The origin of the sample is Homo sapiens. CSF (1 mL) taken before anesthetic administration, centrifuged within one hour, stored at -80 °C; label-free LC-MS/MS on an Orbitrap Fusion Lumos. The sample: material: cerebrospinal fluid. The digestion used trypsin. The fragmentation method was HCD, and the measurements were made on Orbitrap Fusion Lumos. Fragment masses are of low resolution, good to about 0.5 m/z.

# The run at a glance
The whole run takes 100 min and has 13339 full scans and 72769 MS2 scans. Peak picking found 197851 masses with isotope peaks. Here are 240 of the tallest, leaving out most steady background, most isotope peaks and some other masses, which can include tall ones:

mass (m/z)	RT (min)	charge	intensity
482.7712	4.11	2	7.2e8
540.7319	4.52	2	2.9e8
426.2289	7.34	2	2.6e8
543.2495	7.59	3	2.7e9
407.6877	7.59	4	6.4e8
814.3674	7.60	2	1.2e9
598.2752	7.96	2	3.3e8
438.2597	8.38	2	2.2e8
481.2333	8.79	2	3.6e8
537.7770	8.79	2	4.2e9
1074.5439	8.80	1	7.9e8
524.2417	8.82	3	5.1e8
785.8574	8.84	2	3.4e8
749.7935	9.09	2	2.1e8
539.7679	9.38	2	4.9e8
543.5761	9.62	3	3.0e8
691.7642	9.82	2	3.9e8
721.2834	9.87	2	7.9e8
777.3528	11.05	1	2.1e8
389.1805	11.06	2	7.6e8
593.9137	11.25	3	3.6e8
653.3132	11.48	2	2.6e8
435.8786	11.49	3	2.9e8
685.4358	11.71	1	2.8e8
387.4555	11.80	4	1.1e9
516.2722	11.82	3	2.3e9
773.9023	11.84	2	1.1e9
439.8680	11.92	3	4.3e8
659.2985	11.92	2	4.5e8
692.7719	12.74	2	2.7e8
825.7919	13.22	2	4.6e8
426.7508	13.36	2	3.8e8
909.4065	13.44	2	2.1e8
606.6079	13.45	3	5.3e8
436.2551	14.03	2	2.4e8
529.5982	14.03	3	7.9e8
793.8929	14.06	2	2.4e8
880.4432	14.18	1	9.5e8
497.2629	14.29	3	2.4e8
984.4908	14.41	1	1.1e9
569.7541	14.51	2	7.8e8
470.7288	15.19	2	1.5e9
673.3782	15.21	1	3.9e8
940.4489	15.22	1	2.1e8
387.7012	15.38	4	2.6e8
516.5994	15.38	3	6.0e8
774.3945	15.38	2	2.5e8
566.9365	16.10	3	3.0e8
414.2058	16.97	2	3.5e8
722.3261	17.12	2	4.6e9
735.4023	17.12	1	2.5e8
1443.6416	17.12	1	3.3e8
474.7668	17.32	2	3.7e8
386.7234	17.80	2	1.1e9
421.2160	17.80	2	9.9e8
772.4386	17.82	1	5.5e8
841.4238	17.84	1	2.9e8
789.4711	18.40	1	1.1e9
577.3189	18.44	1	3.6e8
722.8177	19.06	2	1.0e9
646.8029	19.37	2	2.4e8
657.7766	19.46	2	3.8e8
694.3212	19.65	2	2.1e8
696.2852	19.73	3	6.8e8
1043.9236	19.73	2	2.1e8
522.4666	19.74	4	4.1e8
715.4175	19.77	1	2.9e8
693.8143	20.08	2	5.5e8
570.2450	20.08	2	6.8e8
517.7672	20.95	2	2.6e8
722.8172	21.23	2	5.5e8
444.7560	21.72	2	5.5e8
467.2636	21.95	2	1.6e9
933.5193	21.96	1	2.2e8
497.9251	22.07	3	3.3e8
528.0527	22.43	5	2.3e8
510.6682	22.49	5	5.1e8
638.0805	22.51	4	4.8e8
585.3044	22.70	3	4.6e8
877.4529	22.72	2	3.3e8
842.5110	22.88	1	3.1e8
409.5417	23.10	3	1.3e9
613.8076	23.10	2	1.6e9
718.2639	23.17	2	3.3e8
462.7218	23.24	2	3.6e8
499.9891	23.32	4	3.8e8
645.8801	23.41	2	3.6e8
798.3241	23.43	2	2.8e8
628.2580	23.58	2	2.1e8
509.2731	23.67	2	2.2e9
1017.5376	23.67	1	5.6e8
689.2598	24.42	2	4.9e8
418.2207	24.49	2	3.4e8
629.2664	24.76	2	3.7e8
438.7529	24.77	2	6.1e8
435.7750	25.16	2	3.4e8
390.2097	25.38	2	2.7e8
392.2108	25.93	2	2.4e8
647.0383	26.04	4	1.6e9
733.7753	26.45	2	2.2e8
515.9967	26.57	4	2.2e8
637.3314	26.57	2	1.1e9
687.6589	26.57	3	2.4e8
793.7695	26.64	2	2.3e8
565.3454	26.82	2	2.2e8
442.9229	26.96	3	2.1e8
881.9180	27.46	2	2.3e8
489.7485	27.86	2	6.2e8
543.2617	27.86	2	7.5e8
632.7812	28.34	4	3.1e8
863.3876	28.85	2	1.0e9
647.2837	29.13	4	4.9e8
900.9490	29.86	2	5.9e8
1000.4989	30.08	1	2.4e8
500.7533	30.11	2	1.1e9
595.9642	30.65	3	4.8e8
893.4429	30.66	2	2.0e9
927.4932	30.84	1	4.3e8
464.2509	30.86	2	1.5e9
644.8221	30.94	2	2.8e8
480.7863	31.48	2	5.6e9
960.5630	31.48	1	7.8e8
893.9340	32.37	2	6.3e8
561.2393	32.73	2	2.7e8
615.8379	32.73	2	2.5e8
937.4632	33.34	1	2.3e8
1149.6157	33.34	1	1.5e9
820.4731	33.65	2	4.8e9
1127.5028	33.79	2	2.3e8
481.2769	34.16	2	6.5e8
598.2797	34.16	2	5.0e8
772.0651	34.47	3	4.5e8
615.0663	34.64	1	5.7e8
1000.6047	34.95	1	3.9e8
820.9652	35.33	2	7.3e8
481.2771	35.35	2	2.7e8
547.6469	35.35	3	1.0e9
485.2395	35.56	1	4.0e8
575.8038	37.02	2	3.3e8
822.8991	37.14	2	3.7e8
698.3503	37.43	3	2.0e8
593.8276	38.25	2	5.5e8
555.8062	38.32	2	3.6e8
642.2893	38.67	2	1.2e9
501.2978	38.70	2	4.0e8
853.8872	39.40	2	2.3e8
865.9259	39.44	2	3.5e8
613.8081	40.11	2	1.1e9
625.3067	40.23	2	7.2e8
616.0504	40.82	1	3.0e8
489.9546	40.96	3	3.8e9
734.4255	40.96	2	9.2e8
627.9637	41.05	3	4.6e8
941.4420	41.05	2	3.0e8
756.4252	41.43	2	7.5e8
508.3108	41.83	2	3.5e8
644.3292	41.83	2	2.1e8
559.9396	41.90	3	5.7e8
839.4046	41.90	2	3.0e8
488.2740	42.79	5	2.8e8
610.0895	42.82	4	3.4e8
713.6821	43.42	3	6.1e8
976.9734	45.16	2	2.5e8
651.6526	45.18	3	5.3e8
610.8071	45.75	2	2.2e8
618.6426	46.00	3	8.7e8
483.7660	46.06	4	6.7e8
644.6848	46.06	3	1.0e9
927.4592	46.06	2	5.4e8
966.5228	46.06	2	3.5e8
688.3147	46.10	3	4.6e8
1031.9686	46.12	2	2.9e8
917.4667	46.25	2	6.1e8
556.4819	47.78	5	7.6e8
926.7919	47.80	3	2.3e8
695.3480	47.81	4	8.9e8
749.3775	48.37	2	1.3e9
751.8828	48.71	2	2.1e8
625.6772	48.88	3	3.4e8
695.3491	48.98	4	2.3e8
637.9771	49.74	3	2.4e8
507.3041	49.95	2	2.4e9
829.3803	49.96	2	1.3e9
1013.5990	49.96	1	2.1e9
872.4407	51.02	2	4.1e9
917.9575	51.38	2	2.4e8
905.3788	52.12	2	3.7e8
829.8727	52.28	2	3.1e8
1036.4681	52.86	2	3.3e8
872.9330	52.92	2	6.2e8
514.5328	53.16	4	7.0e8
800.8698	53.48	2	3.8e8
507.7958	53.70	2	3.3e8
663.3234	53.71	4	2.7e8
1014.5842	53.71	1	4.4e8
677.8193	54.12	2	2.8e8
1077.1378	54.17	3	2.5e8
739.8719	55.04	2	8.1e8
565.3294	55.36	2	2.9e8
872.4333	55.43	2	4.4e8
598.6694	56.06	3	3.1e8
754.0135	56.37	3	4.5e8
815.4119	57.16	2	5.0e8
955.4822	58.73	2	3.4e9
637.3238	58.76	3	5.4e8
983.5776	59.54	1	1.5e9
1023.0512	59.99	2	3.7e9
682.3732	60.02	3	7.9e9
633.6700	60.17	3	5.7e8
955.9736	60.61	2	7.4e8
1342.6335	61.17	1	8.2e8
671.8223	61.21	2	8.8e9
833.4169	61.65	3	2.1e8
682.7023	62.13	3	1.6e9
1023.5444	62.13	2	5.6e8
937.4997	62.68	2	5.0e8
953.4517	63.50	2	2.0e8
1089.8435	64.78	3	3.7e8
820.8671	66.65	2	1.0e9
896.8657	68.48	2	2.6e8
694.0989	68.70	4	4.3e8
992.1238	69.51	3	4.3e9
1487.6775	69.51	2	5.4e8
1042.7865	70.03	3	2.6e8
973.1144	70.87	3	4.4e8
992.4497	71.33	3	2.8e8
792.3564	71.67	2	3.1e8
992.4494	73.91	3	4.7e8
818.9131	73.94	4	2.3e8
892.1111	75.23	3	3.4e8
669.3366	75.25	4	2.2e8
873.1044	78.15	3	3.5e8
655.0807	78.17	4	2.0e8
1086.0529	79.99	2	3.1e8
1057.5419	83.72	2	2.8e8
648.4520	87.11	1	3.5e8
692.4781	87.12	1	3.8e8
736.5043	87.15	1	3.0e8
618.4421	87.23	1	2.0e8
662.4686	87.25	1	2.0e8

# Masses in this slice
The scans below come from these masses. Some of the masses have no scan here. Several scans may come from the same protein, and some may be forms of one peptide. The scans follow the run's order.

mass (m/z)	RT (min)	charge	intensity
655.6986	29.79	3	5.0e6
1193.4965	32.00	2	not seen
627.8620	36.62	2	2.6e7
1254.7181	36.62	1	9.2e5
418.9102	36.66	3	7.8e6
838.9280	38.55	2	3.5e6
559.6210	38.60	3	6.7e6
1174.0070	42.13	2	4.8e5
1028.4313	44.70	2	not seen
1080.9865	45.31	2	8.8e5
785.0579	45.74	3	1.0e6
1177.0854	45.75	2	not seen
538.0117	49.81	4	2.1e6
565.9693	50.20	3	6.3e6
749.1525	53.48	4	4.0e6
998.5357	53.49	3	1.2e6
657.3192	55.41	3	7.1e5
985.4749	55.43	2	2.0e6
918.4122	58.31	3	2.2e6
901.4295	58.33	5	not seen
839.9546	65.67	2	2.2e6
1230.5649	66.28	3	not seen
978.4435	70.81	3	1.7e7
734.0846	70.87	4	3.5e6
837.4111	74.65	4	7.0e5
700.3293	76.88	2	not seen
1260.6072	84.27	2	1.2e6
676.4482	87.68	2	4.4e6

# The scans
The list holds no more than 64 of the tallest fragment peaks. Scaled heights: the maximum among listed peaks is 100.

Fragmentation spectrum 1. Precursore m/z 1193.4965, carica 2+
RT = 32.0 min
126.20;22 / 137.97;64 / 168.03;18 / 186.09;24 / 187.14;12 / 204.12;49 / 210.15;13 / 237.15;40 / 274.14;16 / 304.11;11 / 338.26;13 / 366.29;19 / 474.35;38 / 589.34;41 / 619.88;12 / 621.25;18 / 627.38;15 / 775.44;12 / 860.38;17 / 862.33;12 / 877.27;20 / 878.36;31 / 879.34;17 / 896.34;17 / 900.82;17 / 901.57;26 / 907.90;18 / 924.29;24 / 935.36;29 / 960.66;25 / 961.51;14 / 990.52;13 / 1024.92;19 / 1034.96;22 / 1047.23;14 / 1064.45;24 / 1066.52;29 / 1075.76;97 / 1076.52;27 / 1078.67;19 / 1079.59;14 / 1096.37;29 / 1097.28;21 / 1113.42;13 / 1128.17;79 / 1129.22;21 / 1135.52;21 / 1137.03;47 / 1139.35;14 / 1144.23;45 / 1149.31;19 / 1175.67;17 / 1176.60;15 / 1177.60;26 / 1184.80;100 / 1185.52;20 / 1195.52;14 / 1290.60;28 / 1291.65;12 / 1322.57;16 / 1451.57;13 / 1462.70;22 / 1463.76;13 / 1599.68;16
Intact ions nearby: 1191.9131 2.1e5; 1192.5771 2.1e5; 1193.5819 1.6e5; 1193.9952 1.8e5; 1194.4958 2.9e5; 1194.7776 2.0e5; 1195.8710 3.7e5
Annotated peaks: 474.35: y(4); 589.34: y(5) +D; 775.44: y(7) +AD; 935.36: y(8) +C[Carbamidomethyl]; 1064.45: y(9) +E; 1177.60: y(10) +L; 1290.60: y(11) +L; 1462.70: y(13) +GD; 1599.68: y(14) +H; 960.66: y(16)++ +C[Carbamidomethyl]C[Carbamidomethyl]; 1024.92: y(17)++ +E; 1075.76: y(18)++ +T; 1144.23: y(19)++ +H; 237.15: b(2) +VH; 338.26: b(3) +T; 627.38: b(5) +EC[Carbamidomethyl]; 924.29: b(7) +C[Carbamidomethyl]H; 1096.37: b(9) +GD; 1322.57: b(11) +LL; 1451.57: b(12) +E; 1034.96: b(17)++; 1128.17: b(19)++ +AD; 896.34: a(7); 1184.80: p-H2O++; 1097.28: b(9) isotope; 1291.65: y(11) isotope; 1463.76: y(13) isotope
First choice: VHTEC[Carbamidomethyl]C[Carbamidomethyl]HGDLLEC[Carbamidomethyl]ADDRADL (99%)

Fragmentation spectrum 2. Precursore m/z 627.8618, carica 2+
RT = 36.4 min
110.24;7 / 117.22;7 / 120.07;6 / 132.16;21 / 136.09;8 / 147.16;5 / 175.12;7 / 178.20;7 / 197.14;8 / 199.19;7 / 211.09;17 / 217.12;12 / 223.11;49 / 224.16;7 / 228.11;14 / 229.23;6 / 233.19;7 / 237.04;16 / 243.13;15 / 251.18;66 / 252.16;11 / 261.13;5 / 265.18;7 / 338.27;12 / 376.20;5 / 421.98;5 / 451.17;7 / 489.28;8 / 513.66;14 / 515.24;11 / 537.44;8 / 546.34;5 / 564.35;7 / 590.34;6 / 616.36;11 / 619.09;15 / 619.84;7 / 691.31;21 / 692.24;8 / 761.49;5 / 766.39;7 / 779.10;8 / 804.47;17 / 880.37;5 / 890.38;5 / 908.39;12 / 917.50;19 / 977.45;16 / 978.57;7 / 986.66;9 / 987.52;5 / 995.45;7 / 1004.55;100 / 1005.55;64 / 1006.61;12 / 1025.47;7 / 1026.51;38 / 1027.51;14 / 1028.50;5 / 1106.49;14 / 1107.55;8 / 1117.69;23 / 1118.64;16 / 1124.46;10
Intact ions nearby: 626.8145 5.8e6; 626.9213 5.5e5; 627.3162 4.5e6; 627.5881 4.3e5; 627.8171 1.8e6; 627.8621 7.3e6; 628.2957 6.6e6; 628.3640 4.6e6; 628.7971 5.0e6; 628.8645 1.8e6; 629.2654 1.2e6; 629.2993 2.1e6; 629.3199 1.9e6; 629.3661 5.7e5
Annotated peaks: 175.12: y(1) +R; 376.20: y(3) +SN; 489.28: y(4) +L; 590.34: y(5) +T; 691.31: y(6) +T; 804.47: y(7) +L; 917.50: y(8) +L; 1004.55: y(9) +S; 1117.69: y(10) +L; 251.18: b(2) +HL; 338.27: b(3) +S; 451.17: b(4) +L; 564.35: b(5) +L; 766.39: b(7) +TT; 986.66: y(9)-H2O; 233.19: b(2)-H2O; 546.34: b(5)-H2O; 223.11: a(2); 619.09: p-H2O++; 692.24: y(6) isotope; 1005.55: y(9) isotope; 1118.64: y(10) isotope
First choice: HLSLLTTLSNR (99%)

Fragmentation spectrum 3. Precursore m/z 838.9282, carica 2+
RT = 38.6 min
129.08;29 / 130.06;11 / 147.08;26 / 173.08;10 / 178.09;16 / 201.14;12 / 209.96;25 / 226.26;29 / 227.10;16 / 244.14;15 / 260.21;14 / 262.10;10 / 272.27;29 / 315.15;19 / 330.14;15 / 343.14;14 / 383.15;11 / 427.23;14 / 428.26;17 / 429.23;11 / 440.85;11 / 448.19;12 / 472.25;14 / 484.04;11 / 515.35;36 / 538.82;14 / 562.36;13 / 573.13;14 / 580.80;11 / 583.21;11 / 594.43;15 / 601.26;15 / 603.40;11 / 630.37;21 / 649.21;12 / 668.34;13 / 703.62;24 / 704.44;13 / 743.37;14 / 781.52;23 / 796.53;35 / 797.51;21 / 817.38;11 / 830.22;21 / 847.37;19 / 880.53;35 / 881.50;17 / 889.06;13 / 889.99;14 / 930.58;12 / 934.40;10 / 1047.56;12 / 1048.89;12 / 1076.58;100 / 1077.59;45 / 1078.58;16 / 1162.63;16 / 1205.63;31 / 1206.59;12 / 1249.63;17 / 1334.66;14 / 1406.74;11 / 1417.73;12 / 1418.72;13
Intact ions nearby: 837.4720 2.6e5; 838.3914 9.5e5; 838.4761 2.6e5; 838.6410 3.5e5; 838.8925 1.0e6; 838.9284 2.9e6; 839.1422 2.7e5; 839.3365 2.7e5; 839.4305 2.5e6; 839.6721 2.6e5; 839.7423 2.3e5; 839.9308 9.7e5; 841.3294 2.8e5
Annotated peaks: 147.08: y(1) +K; 260.21: y(2) +I; 428.26: y(4) +PA; 515.35: y(5) +S; 630.37: y(6) +D; 743.37: y(7) +L; 880.53: y(8) +H; 440.85: y(8)++; 1076.58: y(10) +PV; 538.82: y(10)++; 1205.63: y(11) +E; 603.40: y(11)++; 1334.66: y(12) +Q[Deamidated]; 703.62: y(13)++ +A; 781.52: y(15)++ +GV; 173.08: b(2) +N[Deamidated]G; 272.27: b(3) +V; 343.14: b(4) +A; 472.25: b(5) +Q[Deamidated]; 601.26: b(6) +E; 934.40: b(9) +PVH; 1047.56: b(10) +L; 1162.63: b(11) +D; 1249.63: b(12) +S; 1417.73: b(14) +PA; 129.08: y(1)-H2O; 583.21: b(6)-H2O; 244.14: a(3); 315.15: a(4); 830.22: p-H2O++; 881.50: y(8) isotope; 1077.59: y(10) isotope; 1206.59: y(11) isotope; 1418.72: b(14) isotope
First choice: N[Deamidated]GVAQ[Deamidated]EPVHLDSPAIK (99%)

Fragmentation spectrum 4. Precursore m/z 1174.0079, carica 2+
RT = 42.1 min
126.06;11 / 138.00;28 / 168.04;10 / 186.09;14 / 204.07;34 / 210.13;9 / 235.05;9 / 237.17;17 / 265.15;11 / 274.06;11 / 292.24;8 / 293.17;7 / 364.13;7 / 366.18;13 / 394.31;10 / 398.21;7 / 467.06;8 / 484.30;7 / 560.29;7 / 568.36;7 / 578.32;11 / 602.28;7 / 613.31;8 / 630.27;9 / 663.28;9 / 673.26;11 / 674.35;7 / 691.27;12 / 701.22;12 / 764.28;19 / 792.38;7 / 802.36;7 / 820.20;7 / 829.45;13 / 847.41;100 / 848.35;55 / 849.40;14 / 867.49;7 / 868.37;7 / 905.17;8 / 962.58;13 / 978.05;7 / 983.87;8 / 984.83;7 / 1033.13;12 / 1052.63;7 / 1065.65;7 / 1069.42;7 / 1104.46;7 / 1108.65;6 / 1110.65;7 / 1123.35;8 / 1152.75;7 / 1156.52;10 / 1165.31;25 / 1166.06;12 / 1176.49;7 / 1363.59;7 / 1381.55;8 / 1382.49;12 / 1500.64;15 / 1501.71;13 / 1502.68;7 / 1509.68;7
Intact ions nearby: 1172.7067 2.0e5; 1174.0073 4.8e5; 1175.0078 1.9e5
Annotated peaks: 484.30: y(4); 613.31: y(5) +E; 847.41: y(7) +PH; 962.58: y(8) +D; 1104.46: y(10) +AA; 1381.55: y(13) +CCA; 1509.68: y(14) +K; 265.15: b(2) +TY; 394.31: b(3) +E; 1069.42: b(9); 1500.64: b(14); 983.87: b(18)++; 1065.65: b(19)++ +Y; 364.13: y(3)-NH3; 829.45: y(7)-H2O; 1363.59: y(13)-H2O; 867.49: y(16)-H2O++; 578.32: b(5)-H2O; 1052.63: b(9)-NH3; 237.17: a(2); 366.18: a(3); 568.36: a(5); 467.06: a(4) or y(4)-NH3; 691.27: b(6)-H2O or y(13)++; 1033.13: y(19)-H2O++ or y(9); 1165.31: p-H2O++; 848.35: y(7) isotope; 1501.71: b(14) isotope
First choice: TYETTLEKCCAAADPHECYAK (99%)

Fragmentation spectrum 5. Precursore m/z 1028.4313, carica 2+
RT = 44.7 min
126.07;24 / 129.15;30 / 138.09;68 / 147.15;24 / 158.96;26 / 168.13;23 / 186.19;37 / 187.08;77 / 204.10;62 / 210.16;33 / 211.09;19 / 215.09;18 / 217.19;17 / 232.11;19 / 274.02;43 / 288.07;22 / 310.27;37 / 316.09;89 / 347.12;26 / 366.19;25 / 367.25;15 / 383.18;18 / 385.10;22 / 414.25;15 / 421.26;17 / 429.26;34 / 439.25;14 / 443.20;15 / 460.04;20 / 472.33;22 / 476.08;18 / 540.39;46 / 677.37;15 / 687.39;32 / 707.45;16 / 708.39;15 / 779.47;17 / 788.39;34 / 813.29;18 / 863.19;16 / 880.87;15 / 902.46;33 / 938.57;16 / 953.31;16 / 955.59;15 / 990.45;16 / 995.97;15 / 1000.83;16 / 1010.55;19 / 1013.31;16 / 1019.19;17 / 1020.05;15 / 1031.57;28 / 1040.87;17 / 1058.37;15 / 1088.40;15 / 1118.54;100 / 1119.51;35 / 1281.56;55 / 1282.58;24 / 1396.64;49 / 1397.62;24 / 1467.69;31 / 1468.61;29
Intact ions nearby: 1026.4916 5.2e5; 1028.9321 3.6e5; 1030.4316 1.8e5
Annotated peaks: 147.15: y(1) +K; 310.27: y(2) +Y; 439.25: y(3) +E; 540.39: y(4) +T; 687.39: y(5) +F; 788.39: y(6) +T; 902.46: y(7) +N; 1031.57: y(8) +E; 1118.54: y(9) +S; 1281.56: y(10) +Y; 1396.64: y(11) +D; 1467.69: y(12) +A; 187.08: b(2) +GQ[Deamidated]; 316.09: b(3) +E; 429.26: b(4) +L; 129.15: y(1)-H2O; 421.26: y(3)-H2O; 288.07: a(3); 1119.51: y(9) isotope; 1282.58: y(10) isotope; 1397.62: y(11) isotope; 1468.61: y(12) isotope
First choice: GQ[Deamidated]ELC[Carbamidomethyl]ADYSENTFTEYK (95%)

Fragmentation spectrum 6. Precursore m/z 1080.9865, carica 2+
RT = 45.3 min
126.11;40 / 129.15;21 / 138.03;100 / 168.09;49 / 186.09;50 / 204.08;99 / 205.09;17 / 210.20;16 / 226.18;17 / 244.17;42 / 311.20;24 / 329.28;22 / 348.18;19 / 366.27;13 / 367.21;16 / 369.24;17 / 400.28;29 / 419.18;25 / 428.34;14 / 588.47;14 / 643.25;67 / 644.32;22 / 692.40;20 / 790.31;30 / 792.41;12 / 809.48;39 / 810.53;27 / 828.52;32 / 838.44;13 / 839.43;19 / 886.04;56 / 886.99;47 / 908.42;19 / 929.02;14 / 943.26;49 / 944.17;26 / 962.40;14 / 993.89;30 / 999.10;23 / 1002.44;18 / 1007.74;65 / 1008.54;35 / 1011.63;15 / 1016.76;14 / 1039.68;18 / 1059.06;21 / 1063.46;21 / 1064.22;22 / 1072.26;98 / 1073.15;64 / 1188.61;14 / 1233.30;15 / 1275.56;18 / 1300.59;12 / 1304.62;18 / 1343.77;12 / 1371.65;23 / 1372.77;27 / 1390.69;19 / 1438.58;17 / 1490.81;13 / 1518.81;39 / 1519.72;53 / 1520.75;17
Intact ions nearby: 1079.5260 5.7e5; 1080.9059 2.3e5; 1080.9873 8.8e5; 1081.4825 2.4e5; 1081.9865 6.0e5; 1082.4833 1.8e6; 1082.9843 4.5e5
Annotated peaks: 643.25: y(5); 790.31: y(6) +F; 962.40: y(8) +TA; 369.24: b(3) +LVR; 809.48: b(7); 908.42: b(8) +V; 1039.68: b(9) +M; 1300.59: b(11) +C[Carbamidomethyl]T; 1371.65: b(12) +A; 1518.81: b(13) +F; 828.52: b(14)++ +H; 886.04: b(15)++ +D; 943.26: b(16)++ +N; 1007.74: b(17)++ +E; 792.41: b(7)-NH3; 1011.63: a(9); 1490.81: a(13); 1072.26: p-H2O++; 644.32: y(5) isotope
First choice: LVRPEVDVMC[Carbamidomethyl]TAFHDNEE (99%)

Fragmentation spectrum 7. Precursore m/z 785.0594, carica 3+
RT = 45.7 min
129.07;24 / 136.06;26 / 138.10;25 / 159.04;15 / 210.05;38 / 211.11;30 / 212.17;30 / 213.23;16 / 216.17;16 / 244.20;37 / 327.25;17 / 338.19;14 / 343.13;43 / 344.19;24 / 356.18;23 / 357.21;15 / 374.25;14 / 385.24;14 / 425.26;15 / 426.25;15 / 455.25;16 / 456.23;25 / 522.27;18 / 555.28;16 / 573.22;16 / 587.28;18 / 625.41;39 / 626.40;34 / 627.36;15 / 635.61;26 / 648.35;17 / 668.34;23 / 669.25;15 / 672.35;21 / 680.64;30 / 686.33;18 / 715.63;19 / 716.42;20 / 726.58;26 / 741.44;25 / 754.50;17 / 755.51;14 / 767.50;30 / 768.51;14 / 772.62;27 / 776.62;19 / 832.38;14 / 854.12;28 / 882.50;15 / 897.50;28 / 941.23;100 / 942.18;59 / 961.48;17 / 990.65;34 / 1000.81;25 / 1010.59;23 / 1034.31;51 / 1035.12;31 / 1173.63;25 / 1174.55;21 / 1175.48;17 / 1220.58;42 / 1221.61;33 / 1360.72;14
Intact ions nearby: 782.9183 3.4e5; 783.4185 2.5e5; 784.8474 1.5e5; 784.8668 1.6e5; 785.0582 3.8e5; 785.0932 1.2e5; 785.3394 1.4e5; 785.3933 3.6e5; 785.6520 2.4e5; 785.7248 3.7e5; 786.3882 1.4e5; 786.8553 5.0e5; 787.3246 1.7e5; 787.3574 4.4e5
Annotated peaks: 343.13: y(3) +APR; 754.50: y(7); 882.50: y(8) +Q; 1010.59: y(9) +Q; 1173.63: y(10) +Y; 587.28: y(10)++; 680.64: y(11)++ +W; 772.62: y(13)++ +LA; 854.12: y(14)++ +Y; 897.50: y(15)++ +S; 941.23: y(16)++ +S; 990.65: y(17)++ +V; 1034.31: y(18)++ +S; 374.25: b(4); 672.35: b(12)++; 356.18: b(4)-H2O; 456.23: b(5)-NH3; 455.25: b(5)-H2O or y(4)-NH3; 136.06: immonium Y; 1174.55: y(10) isotope
First choice: ASQSVSSYLAWYQQKPGQ[Deamidated]APR (70%); ASQSVSSYLAWYQQ[Deamidated]KPGQAPR (25%)
Too few site-determining ions to place the modification firmly.

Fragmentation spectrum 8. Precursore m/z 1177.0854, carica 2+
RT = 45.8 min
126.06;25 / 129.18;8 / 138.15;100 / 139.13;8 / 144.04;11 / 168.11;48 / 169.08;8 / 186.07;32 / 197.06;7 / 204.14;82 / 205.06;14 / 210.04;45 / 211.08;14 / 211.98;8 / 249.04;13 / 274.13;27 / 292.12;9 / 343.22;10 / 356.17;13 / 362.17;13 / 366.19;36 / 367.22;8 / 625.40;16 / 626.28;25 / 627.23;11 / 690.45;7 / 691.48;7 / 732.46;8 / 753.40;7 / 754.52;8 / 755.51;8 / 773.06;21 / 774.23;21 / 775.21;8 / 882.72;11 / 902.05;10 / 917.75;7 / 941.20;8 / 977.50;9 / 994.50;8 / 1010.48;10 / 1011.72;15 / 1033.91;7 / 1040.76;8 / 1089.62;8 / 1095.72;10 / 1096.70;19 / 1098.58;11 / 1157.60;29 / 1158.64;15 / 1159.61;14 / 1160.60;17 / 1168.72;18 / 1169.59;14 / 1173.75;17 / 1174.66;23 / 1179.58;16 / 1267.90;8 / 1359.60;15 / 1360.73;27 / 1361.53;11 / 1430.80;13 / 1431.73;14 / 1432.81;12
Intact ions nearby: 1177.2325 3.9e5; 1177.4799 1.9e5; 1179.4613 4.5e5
Annotated peaks: 343.22: y(3) +APR; 625.40: y(6) +PGQ; 753.40: y(7) +K; 882.72: y(8) +Q[Deamidated]; 1010.48: y(9) +Q; 1173.75: y(10) +Y; 1359.60: y(11) +W; 1430.80: y(12) +A; 941.20: y(16)++; 994.50: b(10); 356.17: b(4)-H2O; 977.50: b(10)-NH3; 1431.73: y(12) isotope
First choice: ASQSVSSYLAWYQQ[Deamidated]KPGQAPR (45%); ASQSVSSYLAWYQQKPGQ[Deamidated]APR (30%); ASQSVSSYLAWYQ[Deamidated]QKPGQAPR (10%)
Too few site-determining ions to place the modification firmly.

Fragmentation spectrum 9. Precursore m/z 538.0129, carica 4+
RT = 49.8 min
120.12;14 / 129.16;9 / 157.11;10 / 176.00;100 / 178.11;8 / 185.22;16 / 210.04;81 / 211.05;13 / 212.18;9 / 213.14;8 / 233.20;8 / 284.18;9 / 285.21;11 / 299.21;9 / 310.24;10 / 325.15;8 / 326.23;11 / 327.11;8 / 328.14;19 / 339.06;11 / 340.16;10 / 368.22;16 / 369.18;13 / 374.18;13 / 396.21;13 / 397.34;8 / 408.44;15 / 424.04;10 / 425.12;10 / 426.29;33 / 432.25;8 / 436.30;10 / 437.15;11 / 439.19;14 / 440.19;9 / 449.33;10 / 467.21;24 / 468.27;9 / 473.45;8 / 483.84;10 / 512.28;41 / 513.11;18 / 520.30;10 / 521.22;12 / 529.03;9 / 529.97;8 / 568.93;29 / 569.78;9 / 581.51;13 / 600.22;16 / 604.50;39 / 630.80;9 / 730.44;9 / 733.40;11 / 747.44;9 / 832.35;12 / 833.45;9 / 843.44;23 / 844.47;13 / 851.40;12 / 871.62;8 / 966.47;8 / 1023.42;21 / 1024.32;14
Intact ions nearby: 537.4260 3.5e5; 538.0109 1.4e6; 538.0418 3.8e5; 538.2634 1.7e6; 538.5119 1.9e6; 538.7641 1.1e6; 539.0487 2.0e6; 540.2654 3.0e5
Annotated peaks: 176.00: y(1) +R[Deamidated]; 437.15: y(3) +TC[Carbamidomethyl]; 600.22: y(4) +Y; 851.40: y(7) +GGH; 426.29: y(7)++; 966.47: y(8) +D; 483.84: y(8)++; 1023.42: y(9) +G; 512.28: y(9)++; 568.93: y(10)++ +L; 604.50: y(11)++ +A; 871.62: y(16)++; 843.44: b(7); 233.20: a(2); 120.12: immonium F; 844.47: b(7) isotope; 1024.32: y(9) isotope
First choice: IFFHLNAVALGDGGHYTC[Carbamidomethyl]R[Deamidated] (45%); another sequence or form (55%)

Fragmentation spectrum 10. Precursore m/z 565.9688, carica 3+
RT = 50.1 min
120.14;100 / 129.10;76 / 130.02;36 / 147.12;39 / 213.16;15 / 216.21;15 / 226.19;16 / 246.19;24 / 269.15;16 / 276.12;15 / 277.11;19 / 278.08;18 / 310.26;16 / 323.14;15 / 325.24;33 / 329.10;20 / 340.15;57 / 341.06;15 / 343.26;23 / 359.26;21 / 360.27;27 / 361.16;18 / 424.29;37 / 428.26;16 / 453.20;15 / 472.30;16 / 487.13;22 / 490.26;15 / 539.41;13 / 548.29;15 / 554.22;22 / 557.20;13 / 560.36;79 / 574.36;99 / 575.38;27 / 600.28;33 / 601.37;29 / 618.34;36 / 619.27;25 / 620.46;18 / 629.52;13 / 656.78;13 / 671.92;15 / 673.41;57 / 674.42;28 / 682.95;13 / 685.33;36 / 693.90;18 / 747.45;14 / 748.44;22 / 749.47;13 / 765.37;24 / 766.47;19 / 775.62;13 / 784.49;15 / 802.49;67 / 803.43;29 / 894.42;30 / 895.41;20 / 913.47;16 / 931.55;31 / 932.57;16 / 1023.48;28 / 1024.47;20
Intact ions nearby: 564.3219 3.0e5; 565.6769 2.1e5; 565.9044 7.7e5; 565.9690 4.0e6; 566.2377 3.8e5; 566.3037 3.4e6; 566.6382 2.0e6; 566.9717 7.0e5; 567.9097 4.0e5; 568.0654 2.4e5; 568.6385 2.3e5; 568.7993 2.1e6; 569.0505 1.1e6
Annotated peaks: 147.12: y(1) +K; 246.19: y(2) +V; 359.26: y(3) +L; 574.36: y(5) +SQ; 673.41: y(6) +V; 802.49: y(7) +Q[Deamidated]; 931.55: y(8) +E; 276.12: b(2) +KF; 618.34: b(6); 765.37: b(7) +F; 894.42: b(8) +E; 1023.48: b(9) +Q[Deamidated]; 129.10: y(1)-H2O; 600.28: b(6)-H2O; 775.62: b(14)++ or y(14)-H2O++; 784.49: y(14)++ or y(7)-H2O; 560.36: p-H2O+++; 120.14: immonium F; 575.38: y(5) isotope; 674.42: y(6) isotope; 803.43: y(7) isotope; 895.41: b(8) isotope; 932.57: y(8) isotope; 1024.47: b(9) isotope
First choice: KFPSGTFEQ[Deamidated]VSQLVK (98%)

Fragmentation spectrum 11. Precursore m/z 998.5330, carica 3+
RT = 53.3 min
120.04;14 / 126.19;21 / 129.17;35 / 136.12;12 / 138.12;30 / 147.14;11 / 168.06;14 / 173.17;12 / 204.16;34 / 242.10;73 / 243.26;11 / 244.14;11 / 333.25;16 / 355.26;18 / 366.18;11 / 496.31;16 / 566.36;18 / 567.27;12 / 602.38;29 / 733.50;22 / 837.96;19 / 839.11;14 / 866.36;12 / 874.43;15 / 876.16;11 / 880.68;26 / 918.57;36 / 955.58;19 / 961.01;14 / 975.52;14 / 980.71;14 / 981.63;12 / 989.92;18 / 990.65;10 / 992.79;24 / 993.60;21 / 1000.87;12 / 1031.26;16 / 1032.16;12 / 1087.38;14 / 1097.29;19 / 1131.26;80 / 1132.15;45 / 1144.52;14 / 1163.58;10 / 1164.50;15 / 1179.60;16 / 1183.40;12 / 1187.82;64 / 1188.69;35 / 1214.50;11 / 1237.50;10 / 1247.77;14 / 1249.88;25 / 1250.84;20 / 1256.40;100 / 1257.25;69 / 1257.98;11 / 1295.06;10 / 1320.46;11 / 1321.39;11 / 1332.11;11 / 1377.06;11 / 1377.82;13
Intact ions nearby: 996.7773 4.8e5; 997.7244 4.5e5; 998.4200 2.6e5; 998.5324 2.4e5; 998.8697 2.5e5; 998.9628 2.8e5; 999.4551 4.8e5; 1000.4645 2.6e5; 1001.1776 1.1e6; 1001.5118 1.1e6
Annotated peaks: 147.14: y(1) +K; 333.25: y(3) +GE; 496.31: y(4) +Y; 1031.26: y(18)++; 1131.26: y(20)++ +SL; 1187.82: y(21)++ +L; 1256.40: y(22)++ +H; 837.96: y(22)+++; 1320.46: y(23)++ +K; 880.68: y(23)+++; 1377.06: y(24)++ +L; 918.57: y(24)+++; 961.01: y(25)+++ +Q; 242.10: b(2) +LQ; 355.26: b(3) +L; 733.50: b(6) +KHL; 989.92: b(17)++; 1097.29: b(19)++ +SQ; 1214.50: b(21)++ +YA; 1249.88: b(22)++ +A; 129.17: y(1)-H2O; 602.38: b(5)-H2O; 980.71: b(17)-H2O++; 992.79: p-H2O+++; 136.12: immonium Y
First choice: LQLKHLSLLTTLSNRVC[Carbamidomethyl]SQYAAYGEK (99%)

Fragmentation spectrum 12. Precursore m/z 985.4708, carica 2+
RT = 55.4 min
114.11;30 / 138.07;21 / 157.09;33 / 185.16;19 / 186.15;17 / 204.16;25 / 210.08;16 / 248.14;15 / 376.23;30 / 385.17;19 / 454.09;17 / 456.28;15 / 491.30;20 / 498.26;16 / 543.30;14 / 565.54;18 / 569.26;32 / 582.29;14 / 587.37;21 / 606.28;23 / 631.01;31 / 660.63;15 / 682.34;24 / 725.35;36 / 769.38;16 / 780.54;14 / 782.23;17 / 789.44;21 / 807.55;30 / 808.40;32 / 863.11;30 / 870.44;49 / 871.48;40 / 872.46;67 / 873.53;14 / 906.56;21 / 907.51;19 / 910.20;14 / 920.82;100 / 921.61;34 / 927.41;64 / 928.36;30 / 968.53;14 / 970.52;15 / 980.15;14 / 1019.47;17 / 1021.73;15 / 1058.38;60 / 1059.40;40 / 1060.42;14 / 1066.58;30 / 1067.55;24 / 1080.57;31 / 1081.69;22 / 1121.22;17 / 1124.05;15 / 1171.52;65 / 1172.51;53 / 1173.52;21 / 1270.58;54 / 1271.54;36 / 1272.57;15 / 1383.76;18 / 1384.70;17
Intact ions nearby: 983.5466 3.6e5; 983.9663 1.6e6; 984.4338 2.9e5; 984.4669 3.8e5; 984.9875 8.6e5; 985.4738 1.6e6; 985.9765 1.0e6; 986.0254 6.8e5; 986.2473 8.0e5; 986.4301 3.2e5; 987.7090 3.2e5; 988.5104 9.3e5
Annotated peaks: 248.14: y(2) +TK; 376.23: y(4) +GA; 491.30: y(5) +D; 606.28: y(6) +D; 769.38: y(7) +Y; 870.44: y(8) +T; 927.41: y(9) +G; 1058.38: y(10) +M; 1171.52: y(11) +L; 1270.58: y(12) +V; 1383.76: y(13) +I; 185.16: b(2) +AI; 587.37: b(6); 569.26: b(6)-H2O; 682.34: b(7)-H2O; 157.09: a(2); 928.36: y(9) isotope; 1059.40: y(10) isotope; 1172.51: y(11) isotope; 1271.54: y(12) isotope; 1384.70: y(13) isotope
First choice: AIQ[Deamidated]DGTIVLMGTYDDGATK (90%)

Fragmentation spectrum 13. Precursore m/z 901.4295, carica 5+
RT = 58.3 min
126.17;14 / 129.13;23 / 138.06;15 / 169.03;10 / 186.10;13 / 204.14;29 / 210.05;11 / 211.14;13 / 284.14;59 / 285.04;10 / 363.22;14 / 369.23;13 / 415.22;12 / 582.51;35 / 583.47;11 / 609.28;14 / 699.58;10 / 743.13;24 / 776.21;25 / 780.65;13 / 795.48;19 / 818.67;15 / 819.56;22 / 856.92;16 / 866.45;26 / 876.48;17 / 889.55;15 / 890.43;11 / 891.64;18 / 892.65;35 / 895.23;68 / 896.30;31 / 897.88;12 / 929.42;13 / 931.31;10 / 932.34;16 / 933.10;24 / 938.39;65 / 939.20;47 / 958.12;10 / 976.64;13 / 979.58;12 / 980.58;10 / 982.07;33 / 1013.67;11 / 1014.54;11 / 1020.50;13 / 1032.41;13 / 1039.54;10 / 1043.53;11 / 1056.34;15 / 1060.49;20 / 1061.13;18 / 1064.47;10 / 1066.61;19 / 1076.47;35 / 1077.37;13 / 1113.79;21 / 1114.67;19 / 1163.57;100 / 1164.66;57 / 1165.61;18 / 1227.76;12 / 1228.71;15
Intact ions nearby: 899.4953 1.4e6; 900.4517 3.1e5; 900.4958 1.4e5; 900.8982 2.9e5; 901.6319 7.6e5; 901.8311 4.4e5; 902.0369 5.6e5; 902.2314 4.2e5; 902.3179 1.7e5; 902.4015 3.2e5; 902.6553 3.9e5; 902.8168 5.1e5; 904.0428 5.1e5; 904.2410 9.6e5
Annotated peaks: 363.22: y(3) +ESK; 609.28: y(5) +FV; 795.48: y(7) +AD; 866.45: y(8) +A; 979.58: y(9) +L; 1066.61: y(10) +S; 1163.57: y(11) +P; 582.51: y(11)++; 780.65: y(15)++; 186.10: b(3)++ +LKE; 1013.67: b(16)++; 1113.79: b(18)++ +AE; 1227.76: b(20)++ +VE; 895.23: b(22)+++ +ND; 938.39: b(23)+++ +E; 982.07: b(24)+++ +M; 1076.47: b(27)+++ +PAD; 129.13: y(1)-H2O; 897.88: p-H2O^5; 1164.66: y(11) isotope
First choice: LKEC[Carbamidomethyl]C[Carbamidomethyl]EKPLLEKSHC[Carbamidomethyl]IAEVENDEMPADLPSLAADFVESK as its M+1 isotope (60%); LKEC[Carbamidomethyl]C[Carbamidomethyl]EKPLLEKSHC[Carbamidomethyl]IAEVEN[Deamidated]DEMPADLPSLAADFVESK (20%); another sequence or form (20%)
Either deamidation, or the instrument picked a heavier isotope.

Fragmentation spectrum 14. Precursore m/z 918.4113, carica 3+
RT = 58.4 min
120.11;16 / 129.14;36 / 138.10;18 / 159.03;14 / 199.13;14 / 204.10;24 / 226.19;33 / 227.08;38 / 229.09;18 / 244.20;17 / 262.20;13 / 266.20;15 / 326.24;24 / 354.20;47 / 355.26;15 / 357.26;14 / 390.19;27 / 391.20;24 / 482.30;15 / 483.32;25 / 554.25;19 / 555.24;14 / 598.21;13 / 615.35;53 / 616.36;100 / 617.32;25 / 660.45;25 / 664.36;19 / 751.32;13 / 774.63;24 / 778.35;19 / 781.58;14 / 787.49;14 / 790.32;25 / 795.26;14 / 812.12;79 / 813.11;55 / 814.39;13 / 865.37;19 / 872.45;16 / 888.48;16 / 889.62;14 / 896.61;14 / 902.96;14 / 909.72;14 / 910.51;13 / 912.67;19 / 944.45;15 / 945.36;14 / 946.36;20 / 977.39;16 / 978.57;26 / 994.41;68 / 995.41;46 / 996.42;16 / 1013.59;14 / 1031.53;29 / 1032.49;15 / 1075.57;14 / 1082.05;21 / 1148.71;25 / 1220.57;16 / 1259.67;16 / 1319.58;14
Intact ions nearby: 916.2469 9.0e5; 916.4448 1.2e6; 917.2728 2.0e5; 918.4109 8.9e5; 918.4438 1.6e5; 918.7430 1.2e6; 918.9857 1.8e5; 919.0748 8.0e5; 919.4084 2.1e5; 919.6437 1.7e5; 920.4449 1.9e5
Annotated peaks: 262.20: y(2) +QD; 390.19: y(3) +K; 615.35: y(5) +PQ; 888.48: y(7) +C[Carbamidomethyl]I; 751.32: b(6); 994.41: b(8) +GW; 1220.57: b(10) +PE; 1319.58: b(11) +V; 660.45: b(11)++; 774.63: b(13)++ +VE; 598.21: y(5)-NH3; 199.13: b(2)-H2O; 790.32: b(7)-H2O; 977.39: b(8)-NH3; 159.03: immonium W; 995.41: b(8) isotope
First choice: DTNKYEGWPEVVEMEGC[Carbamidomethyl]IPQKQD as its M+1 isotope (70%); DTNKYEGWPEVVEMEGC[Carbamidomethyl]IPQ[Deamidated]KQD (15%); another sequence or form (15%)
Either deamidation, or the instrument picked a heavier isotope.

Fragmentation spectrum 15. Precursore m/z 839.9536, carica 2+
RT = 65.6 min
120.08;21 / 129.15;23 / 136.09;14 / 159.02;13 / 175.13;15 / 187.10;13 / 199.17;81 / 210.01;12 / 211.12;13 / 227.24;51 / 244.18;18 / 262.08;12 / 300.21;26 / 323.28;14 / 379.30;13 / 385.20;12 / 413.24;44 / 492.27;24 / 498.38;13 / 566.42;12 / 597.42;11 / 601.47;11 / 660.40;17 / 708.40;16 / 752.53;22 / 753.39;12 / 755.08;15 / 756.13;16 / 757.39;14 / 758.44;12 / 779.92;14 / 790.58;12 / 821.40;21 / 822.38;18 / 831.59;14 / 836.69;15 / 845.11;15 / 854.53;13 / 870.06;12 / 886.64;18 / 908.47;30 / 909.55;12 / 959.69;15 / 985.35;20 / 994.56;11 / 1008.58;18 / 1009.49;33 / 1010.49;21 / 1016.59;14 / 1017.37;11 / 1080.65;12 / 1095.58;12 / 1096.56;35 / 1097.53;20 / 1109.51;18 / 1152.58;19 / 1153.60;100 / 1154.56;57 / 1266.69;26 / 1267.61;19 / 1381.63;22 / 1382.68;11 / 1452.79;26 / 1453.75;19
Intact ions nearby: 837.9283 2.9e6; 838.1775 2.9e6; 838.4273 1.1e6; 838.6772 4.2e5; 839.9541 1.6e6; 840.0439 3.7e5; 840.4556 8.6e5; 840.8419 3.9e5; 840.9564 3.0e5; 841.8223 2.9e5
Annotated peaks: 175.13: y(1) +R; 379.30: y(3) +GF; 492.27: y(4) +L; 708.40: y(6) +TN[Deamidated]; 821.40: y(7) +I; 908.47: y(8) +S; 1009.49: y(9) +T; 1096.56: y(10) +S; 1153.60: y(11) +G; 1266.69: y(12) +L; 1381.63: y(13) +D; 1452.79: y(14) +A; 227.24: b(2) +LI; 413.24: b(4) +AD; 199.17: a(2); 385.20: a(4); 498.38: a(5); 120.08: immonium F; 909.55: y(8) isotope; 1010.49: y(9) isotope; 1097.53: y(10) isotope; 1154.56: y(11) isotope; 1267.61: y(12) isotope; 1382.68: y(13) isotope; 1453.75: y(14) isotope
First choice: LIADLGSTSITN[Deamidated]LGFR (98%)

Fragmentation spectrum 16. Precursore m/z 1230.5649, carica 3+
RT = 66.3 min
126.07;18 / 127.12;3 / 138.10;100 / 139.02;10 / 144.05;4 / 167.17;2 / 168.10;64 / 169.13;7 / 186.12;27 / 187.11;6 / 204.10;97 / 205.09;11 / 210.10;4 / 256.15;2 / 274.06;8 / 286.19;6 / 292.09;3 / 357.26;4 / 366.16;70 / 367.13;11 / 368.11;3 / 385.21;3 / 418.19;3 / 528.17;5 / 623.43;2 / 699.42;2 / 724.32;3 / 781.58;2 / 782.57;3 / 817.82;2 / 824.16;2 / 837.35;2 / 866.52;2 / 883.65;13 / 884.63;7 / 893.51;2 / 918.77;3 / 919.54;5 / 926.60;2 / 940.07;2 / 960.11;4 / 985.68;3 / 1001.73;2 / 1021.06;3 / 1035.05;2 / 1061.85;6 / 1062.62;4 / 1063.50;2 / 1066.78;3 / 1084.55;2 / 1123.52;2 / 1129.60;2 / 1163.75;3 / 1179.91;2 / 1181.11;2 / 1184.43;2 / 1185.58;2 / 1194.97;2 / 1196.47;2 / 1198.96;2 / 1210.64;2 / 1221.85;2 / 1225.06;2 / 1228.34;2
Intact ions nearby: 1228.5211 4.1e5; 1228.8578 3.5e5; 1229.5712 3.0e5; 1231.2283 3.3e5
Annotated peaks: 724.32: y(6); 292.09: b(2) +YQ; 385.21: y(3)-H2O; 274.06: b(2)-H2O
First choice: YQVAGAEYWDNNDHRDYSLTC[Carbamidomethyl]RNHALHMPR (25%); ELDLQN[Deamidated]GSLEEDSVVHSVENDSQNMMESLSPKK (5%); another sequence or form (70%)

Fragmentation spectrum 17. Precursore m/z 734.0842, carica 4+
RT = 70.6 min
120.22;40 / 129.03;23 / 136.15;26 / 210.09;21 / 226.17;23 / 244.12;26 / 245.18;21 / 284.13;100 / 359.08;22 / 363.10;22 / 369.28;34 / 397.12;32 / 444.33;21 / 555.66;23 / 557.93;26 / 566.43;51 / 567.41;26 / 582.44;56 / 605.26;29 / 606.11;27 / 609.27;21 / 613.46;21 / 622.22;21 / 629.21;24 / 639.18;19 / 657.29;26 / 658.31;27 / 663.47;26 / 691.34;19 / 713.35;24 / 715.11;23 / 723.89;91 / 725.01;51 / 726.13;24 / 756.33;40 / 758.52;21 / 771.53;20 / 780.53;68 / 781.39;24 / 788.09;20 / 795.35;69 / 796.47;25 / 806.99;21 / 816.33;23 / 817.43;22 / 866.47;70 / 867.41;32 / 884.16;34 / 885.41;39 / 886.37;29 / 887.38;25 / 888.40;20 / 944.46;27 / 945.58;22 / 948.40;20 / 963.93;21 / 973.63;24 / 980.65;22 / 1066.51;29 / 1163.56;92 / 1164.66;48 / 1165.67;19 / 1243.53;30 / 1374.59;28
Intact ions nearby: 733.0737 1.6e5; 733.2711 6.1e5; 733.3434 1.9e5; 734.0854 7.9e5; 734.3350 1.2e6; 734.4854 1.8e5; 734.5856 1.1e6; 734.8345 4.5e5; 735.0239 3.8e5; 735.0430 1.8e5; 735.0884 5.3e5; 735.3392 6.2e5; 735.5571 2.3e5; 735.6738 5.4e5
Annotated peaks: 363.10: y(3) +ESK; 609.27: y(5) +FV; 795.35: y(7) +AD; 866.47: y(8) +A; 1066.51: y(10) +SL; 1163.56: y(11) +P; 582.44: y(11)++; 780.53: y(15)++; 657.29: b(6); 756.33: b(7) +V; 885.41: b(8) +E; 557.93: b(10)++ +ND; 1243.53: b(11) +E; 622.22: b(11)++; 1374.59: b(12) +M; 129.03: y(1)-H2O; 444.33: y(4)-H2O; 639.18: b(6)-H2O or y(12)++; 771.53: y(15)-H2O++ or b(14)++; 120.22: immonium F; 796.47: y(7) isotope; 867.41: y(8) isotope; 1164.66: y(11) isotope
First choice: SH[Oxidation]CIAEVENDEMPADLPSLAADFVESK (98%)

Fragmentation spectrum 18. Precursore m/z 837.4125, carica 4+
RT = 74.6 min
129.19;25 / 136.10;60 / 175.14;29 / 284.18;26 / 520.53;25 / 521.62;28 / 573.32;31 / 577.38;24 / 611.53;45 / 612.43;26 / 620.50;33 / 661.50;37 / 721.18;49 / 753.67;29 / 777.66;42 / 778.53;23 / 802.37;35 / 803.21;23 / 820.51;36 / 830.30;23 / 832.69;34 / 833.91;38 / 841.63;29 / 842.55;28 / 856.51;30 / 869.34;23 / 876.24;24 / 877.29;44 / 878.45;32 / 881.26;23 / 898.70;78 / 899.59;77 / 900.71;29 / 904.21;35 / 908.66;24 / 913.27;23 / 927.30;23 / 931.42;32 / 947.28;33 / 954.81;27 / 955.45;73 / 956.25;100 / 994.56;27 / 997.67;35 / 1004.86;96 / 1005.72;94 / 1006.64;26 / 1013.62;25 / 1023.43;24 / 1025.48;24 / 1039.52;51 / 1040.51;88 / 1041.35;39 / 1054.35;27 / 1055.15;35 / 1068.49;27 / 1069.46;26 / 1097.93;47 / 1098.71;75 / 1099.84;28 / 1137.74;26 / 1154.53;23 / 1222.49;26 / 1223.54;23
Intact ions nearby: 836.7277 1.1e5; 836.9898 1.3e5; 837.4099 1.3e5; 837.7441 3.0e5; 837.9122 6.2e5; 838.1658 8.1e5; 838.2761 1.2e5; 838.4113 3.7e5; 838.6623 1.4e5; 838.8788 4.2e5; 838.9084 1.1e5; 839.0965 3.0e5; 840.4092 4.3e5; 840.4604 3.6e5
Annotated peaks: 175.14: y(1) +R; 573.32: y(5); 802.37: y(7) +KT; 931.42: y(8) +E; 1068.49: y(9) +H; 777.66: y(13)++; 955.45: y(16)++ +LNQ[Deamidated]; 1004.86: y(17)++ +V; 1097.93: y(19)++ +SV; 1154.53: y(20)++ +L; 876.24: b(7); 1039.52: b(8) +Y; 520.53: b(8)++; 620.50: b(10)++ +LS; 1222.49: b(10)-NH3; 129.19: a(1); 136.10: immonium Y; 803.21: y(7) isotope; 1223.54: b(10)-NH3 isotope
First choice: RM[Oxidation]PC[Carbamidomethyl]AEDYLSVVLNQ[Deamidated]LC[Carbamidomethyl]VLHEKTPVSDR (45%); RM[Oxidation]PC[Carbamidomethyl]AEDYLSVVLN[Deamidated]QLC[Carbamidomethyl]VLHEKTPVSDR (35%); R[Deamidated]M[Oxidation]PC[Carbamidomethyl]AEDYLSVVLNQLC[Carbamidomethyl]VLHEKTPVSDR (5%); another sequence or form (15%)
Too few site-determining ions to place the modification firmly.

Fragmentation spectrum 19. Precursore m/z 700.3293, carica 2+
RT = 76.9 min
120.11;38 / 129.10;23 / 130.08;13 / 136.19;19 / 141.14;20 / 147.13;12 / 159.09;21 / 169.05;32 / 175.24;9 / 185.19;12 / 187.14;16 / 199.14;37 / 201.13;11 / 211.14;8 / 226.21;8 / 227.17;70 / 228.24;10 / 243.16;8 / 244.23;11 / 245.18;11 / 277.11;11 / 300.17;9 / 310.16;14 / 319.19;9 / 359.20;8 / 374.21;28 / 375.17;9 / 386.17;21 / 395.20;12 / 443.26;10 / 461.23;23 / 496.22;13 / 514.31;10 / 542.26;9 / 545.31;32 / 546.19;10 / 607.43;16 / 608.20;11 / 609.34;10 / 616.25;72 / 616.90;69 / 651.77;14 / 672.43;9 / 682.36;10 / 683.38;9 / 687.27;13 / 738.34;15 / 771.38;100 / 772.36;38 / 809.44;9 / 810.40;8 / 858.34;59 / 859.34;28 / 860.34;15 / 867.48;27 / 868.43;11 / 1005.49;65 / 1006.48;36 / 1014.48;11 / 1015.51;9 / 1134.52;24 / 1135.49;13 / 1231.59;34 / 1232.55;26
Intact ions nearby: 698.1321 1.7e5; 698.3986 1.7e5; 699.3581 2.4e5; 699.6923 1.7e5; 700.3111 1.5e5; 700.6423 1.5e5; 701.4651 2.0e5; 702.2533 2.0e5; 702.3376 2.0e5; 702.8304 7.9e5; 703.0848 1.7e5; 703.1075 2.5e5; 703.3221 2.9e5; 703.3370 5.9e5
Annotated peaks: 175.24: y(1) +R; 319.19: y(3) +SG; 545.31: y(5) +PE; 771.38: y(7) +PE; 386.17: y(7)++; 858.34: y(8) +S; 1005.49: y(9) +F; 1134.52: y(10) +E; 1231.59: y(11) +P; 616.25: y(11)++; 651.77: y(12)++ +A; 169.05: b(2) +PA; 395.20: b(4) +PE; 542.26: b(5) +F; 141.14: a(2); 514.31: a(5); 120.11: immonium F; 546.19: y(5) isotope; 772.36: y(7) isotope; 859.34: y(8) isotope; 1006.48: y(9) isotope; 1135.49: y(10) isotope; 1232.55: y(11) isotope
First choice: PAPEFSPEPESGR (99%)

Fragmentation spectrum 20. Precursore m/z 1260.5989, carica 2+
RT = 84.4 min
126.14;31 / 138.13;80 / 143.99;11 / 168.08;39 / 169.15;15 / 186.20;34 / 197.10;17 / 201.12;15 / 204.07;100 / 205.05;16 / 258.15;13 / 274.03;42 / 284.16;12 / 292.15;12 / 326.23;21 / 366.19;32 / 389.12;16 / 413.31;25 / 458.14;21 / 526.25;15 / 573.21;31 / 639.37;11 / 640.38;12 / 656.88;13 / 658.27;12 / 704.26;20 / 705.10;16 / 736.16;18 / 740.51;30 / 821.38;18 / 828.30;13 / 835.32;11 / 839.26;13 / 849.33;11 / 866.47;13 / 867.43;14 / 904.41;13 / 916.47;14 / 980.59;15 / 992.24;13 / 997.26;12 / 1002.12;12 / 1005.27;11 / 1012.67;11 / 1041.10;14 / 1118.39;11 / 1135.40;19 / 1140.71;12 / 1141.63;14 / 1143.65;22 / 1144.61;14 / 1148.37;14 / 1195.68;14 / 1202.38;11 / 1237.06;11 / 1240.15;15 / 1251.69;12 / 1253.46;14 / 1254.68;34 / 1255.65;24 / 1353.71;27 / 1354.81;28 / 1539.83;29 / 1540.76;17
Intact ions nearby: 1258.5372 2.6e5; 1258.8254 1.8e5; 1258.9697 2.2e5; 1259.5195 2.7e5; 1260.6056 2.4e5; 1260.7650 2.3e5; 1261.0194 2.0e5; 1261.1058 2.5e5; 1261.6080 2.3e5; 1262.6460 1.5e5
Annotated peaks: 413.31: y(3) +HEK; 526.25: y(4) +L; 1141.63: y(9); 1254.68: y(10) +L; 1353.71: y(11) +V; 1539.83: y(13) +SV; 389.12: b(3) +MPC[Carbamidomethyl]; 704.26: b(6) +AED; 867.43: b(7) +Y; 258.15: y(2)-H2O; 849.33: b(7)-H2O; 201.12: a(2); 839.26: a(7); 1255.65: y(10) isotope; 1354.81: y(11) isotope; 1540.76: y(13) isotope
First choice: MPC[Carbamidomethyl]AEDYLSVVLN[Deamidated]QLC[Carbamidomethyl]VLHEK as its M+1 isotope (60%); MPC[Carbamidomethyl]AEDYLSVVLNQ[Deamidated]LC[Carbamidomethyl]VLHEK as its M+1 isotope (20%); another sequence or form (20%)

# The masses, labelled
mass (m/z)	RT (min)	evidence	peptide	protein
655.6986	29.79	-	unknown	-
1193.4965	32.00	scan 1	VHTEC[Carbamidomethyl]C[Carbamidomethyl]HGDLLEC[Carbamidomethyl]ADDRADL	ALB
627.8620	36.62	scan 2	HLSLLTTLSNR	GC
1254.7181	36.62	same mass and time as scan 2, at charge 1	HLSLLTTLSNR	GC
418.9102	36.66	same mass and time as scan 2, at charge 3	HLSLLTTLSNR	GC
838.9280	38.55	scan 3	N[Deamidated]GVAQ[Deamidated]EPVHLDSPAIK	A1BG
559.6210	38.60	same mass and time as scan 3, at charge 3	N[Deamidated]GVAQ[Deamidated]EPVHLDSPAIK	A1BG
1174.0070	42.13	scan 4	TYETTLEKCCAAADPHECYAK	ALB
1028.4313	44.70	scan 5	GQ[Deamidated]ELC[Carbamidomethyl]ADYSENTFTEYK	GC
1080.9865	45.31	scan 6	LVRPEVDVMC[Carbamidomethyl]TAFHDNEE	ALB
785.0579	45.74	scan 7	ASQSVSSYLAWYQQKPGQ[Deamidated]APR (site uncertain)	IGKV3-11 (or a close relative)
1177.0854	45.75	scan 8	ASQSVSSYLAWYQQ[Deamidated]KPGQAPR (site uncertain)	IGKV3-11 (or a close relative)
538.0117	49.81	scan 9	IFFHLNAVALGDGGHYTC[Carbamidomethyl]R[Deamidated] (only a guess)	A1BG, if the peptide is right
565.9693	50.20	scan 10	KFPSGTFEQ[Deamidated]VSQLVK	GC
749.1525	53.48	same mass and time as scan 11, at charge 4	LQLKHLSLLTTLSNRVC[Carbamidomethyl]SQYAAYGEK	GC
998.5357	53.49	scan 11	LQLKHLSLLTTLSNRVC[Carbamidomethyl]SQYAAYGEK	GC
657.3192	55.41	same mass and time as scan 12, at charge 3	AIQ[Deamidated]DGTIVLMGTYDDGATK	FAM3C
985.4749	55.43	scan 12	AIQ[Deamidated]DGTIVLMGTYDDGATK	FAM3C
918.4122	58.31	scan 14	DTNKYEGWPEVVEMEGC[Carbamidomethyl]IPQKQD as its M+1 isotope (uncertain)	FAM3C
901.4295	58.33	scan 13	LKEC[Carbamidomethyl]C[Carbamidomethyl]EKPLLEKSHC[Carbamidomethyl]IAEVENDEMPADLPSLAADFVESK as its M+1 isotope (uncertain)	ALB, if the peptide is right
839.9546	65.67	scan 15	LIADLGSTSITN[Deamidated]LGFR	FAM3C
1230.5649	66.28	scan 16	YQVAGAEYWDNNDHRDYSLTC[Carbamidomethyl]RNHALHMPR (only a guess)	-
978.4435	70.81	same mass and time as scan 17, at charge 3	SH[Oxidation]CIAEVENDEMPADLPSLAADFVESK	ALB
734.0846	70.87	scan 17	SH[Oxidation]CIAEVENDEMPADLPSLAADFVESK	ALB
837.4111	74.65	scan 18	RM[Oxidation]PC[Carbamidomethyl]AEDYLSVVLNQ[Deamidated]LC[Carbamidomethyl]VLHEKTPVSDR (site uncertain)	ALB
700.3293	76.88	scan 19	PAPEFSPEPESGR	A1BG
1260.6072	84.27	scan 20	MPC[Carbamidomethyl]AEDYLSVVLN[Deamidated]QLC[Carbamidomethyl]VLHEK as its M+1 isotope (uncertain)	ALB
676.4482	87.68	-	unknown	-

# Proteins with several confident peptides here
- Scans 1, 4, 6, 17, 18 and 20: 6 peptides of Albumin (ALB, P02768). These scans cover residues 139-156, 265-284, 311-337, 376-396 and 469-496 of its 609 residues. Scan 13 may belong here too.
- Scans 2, 5, 10 and 11: 4 peptides of Vitamin D-binding protein (GC, P02774). These scans cover residues 51-65, 204-229 and 403-419 of its 474 residues.
- Scans 3 and 19: 2 peptides of Alpha-1B-glycoprotein (A1BG, P04217). These scans cover residues 63-78 and 307-319 of its 495 residues. Scan 9 may belong here too.
- Scans 12, 14 and 15: 3 peptides of Protein FAM3C (FAM3C, Q92520). These scans cover residues 138-156, 164-179 and 205-227 of its 227 residues.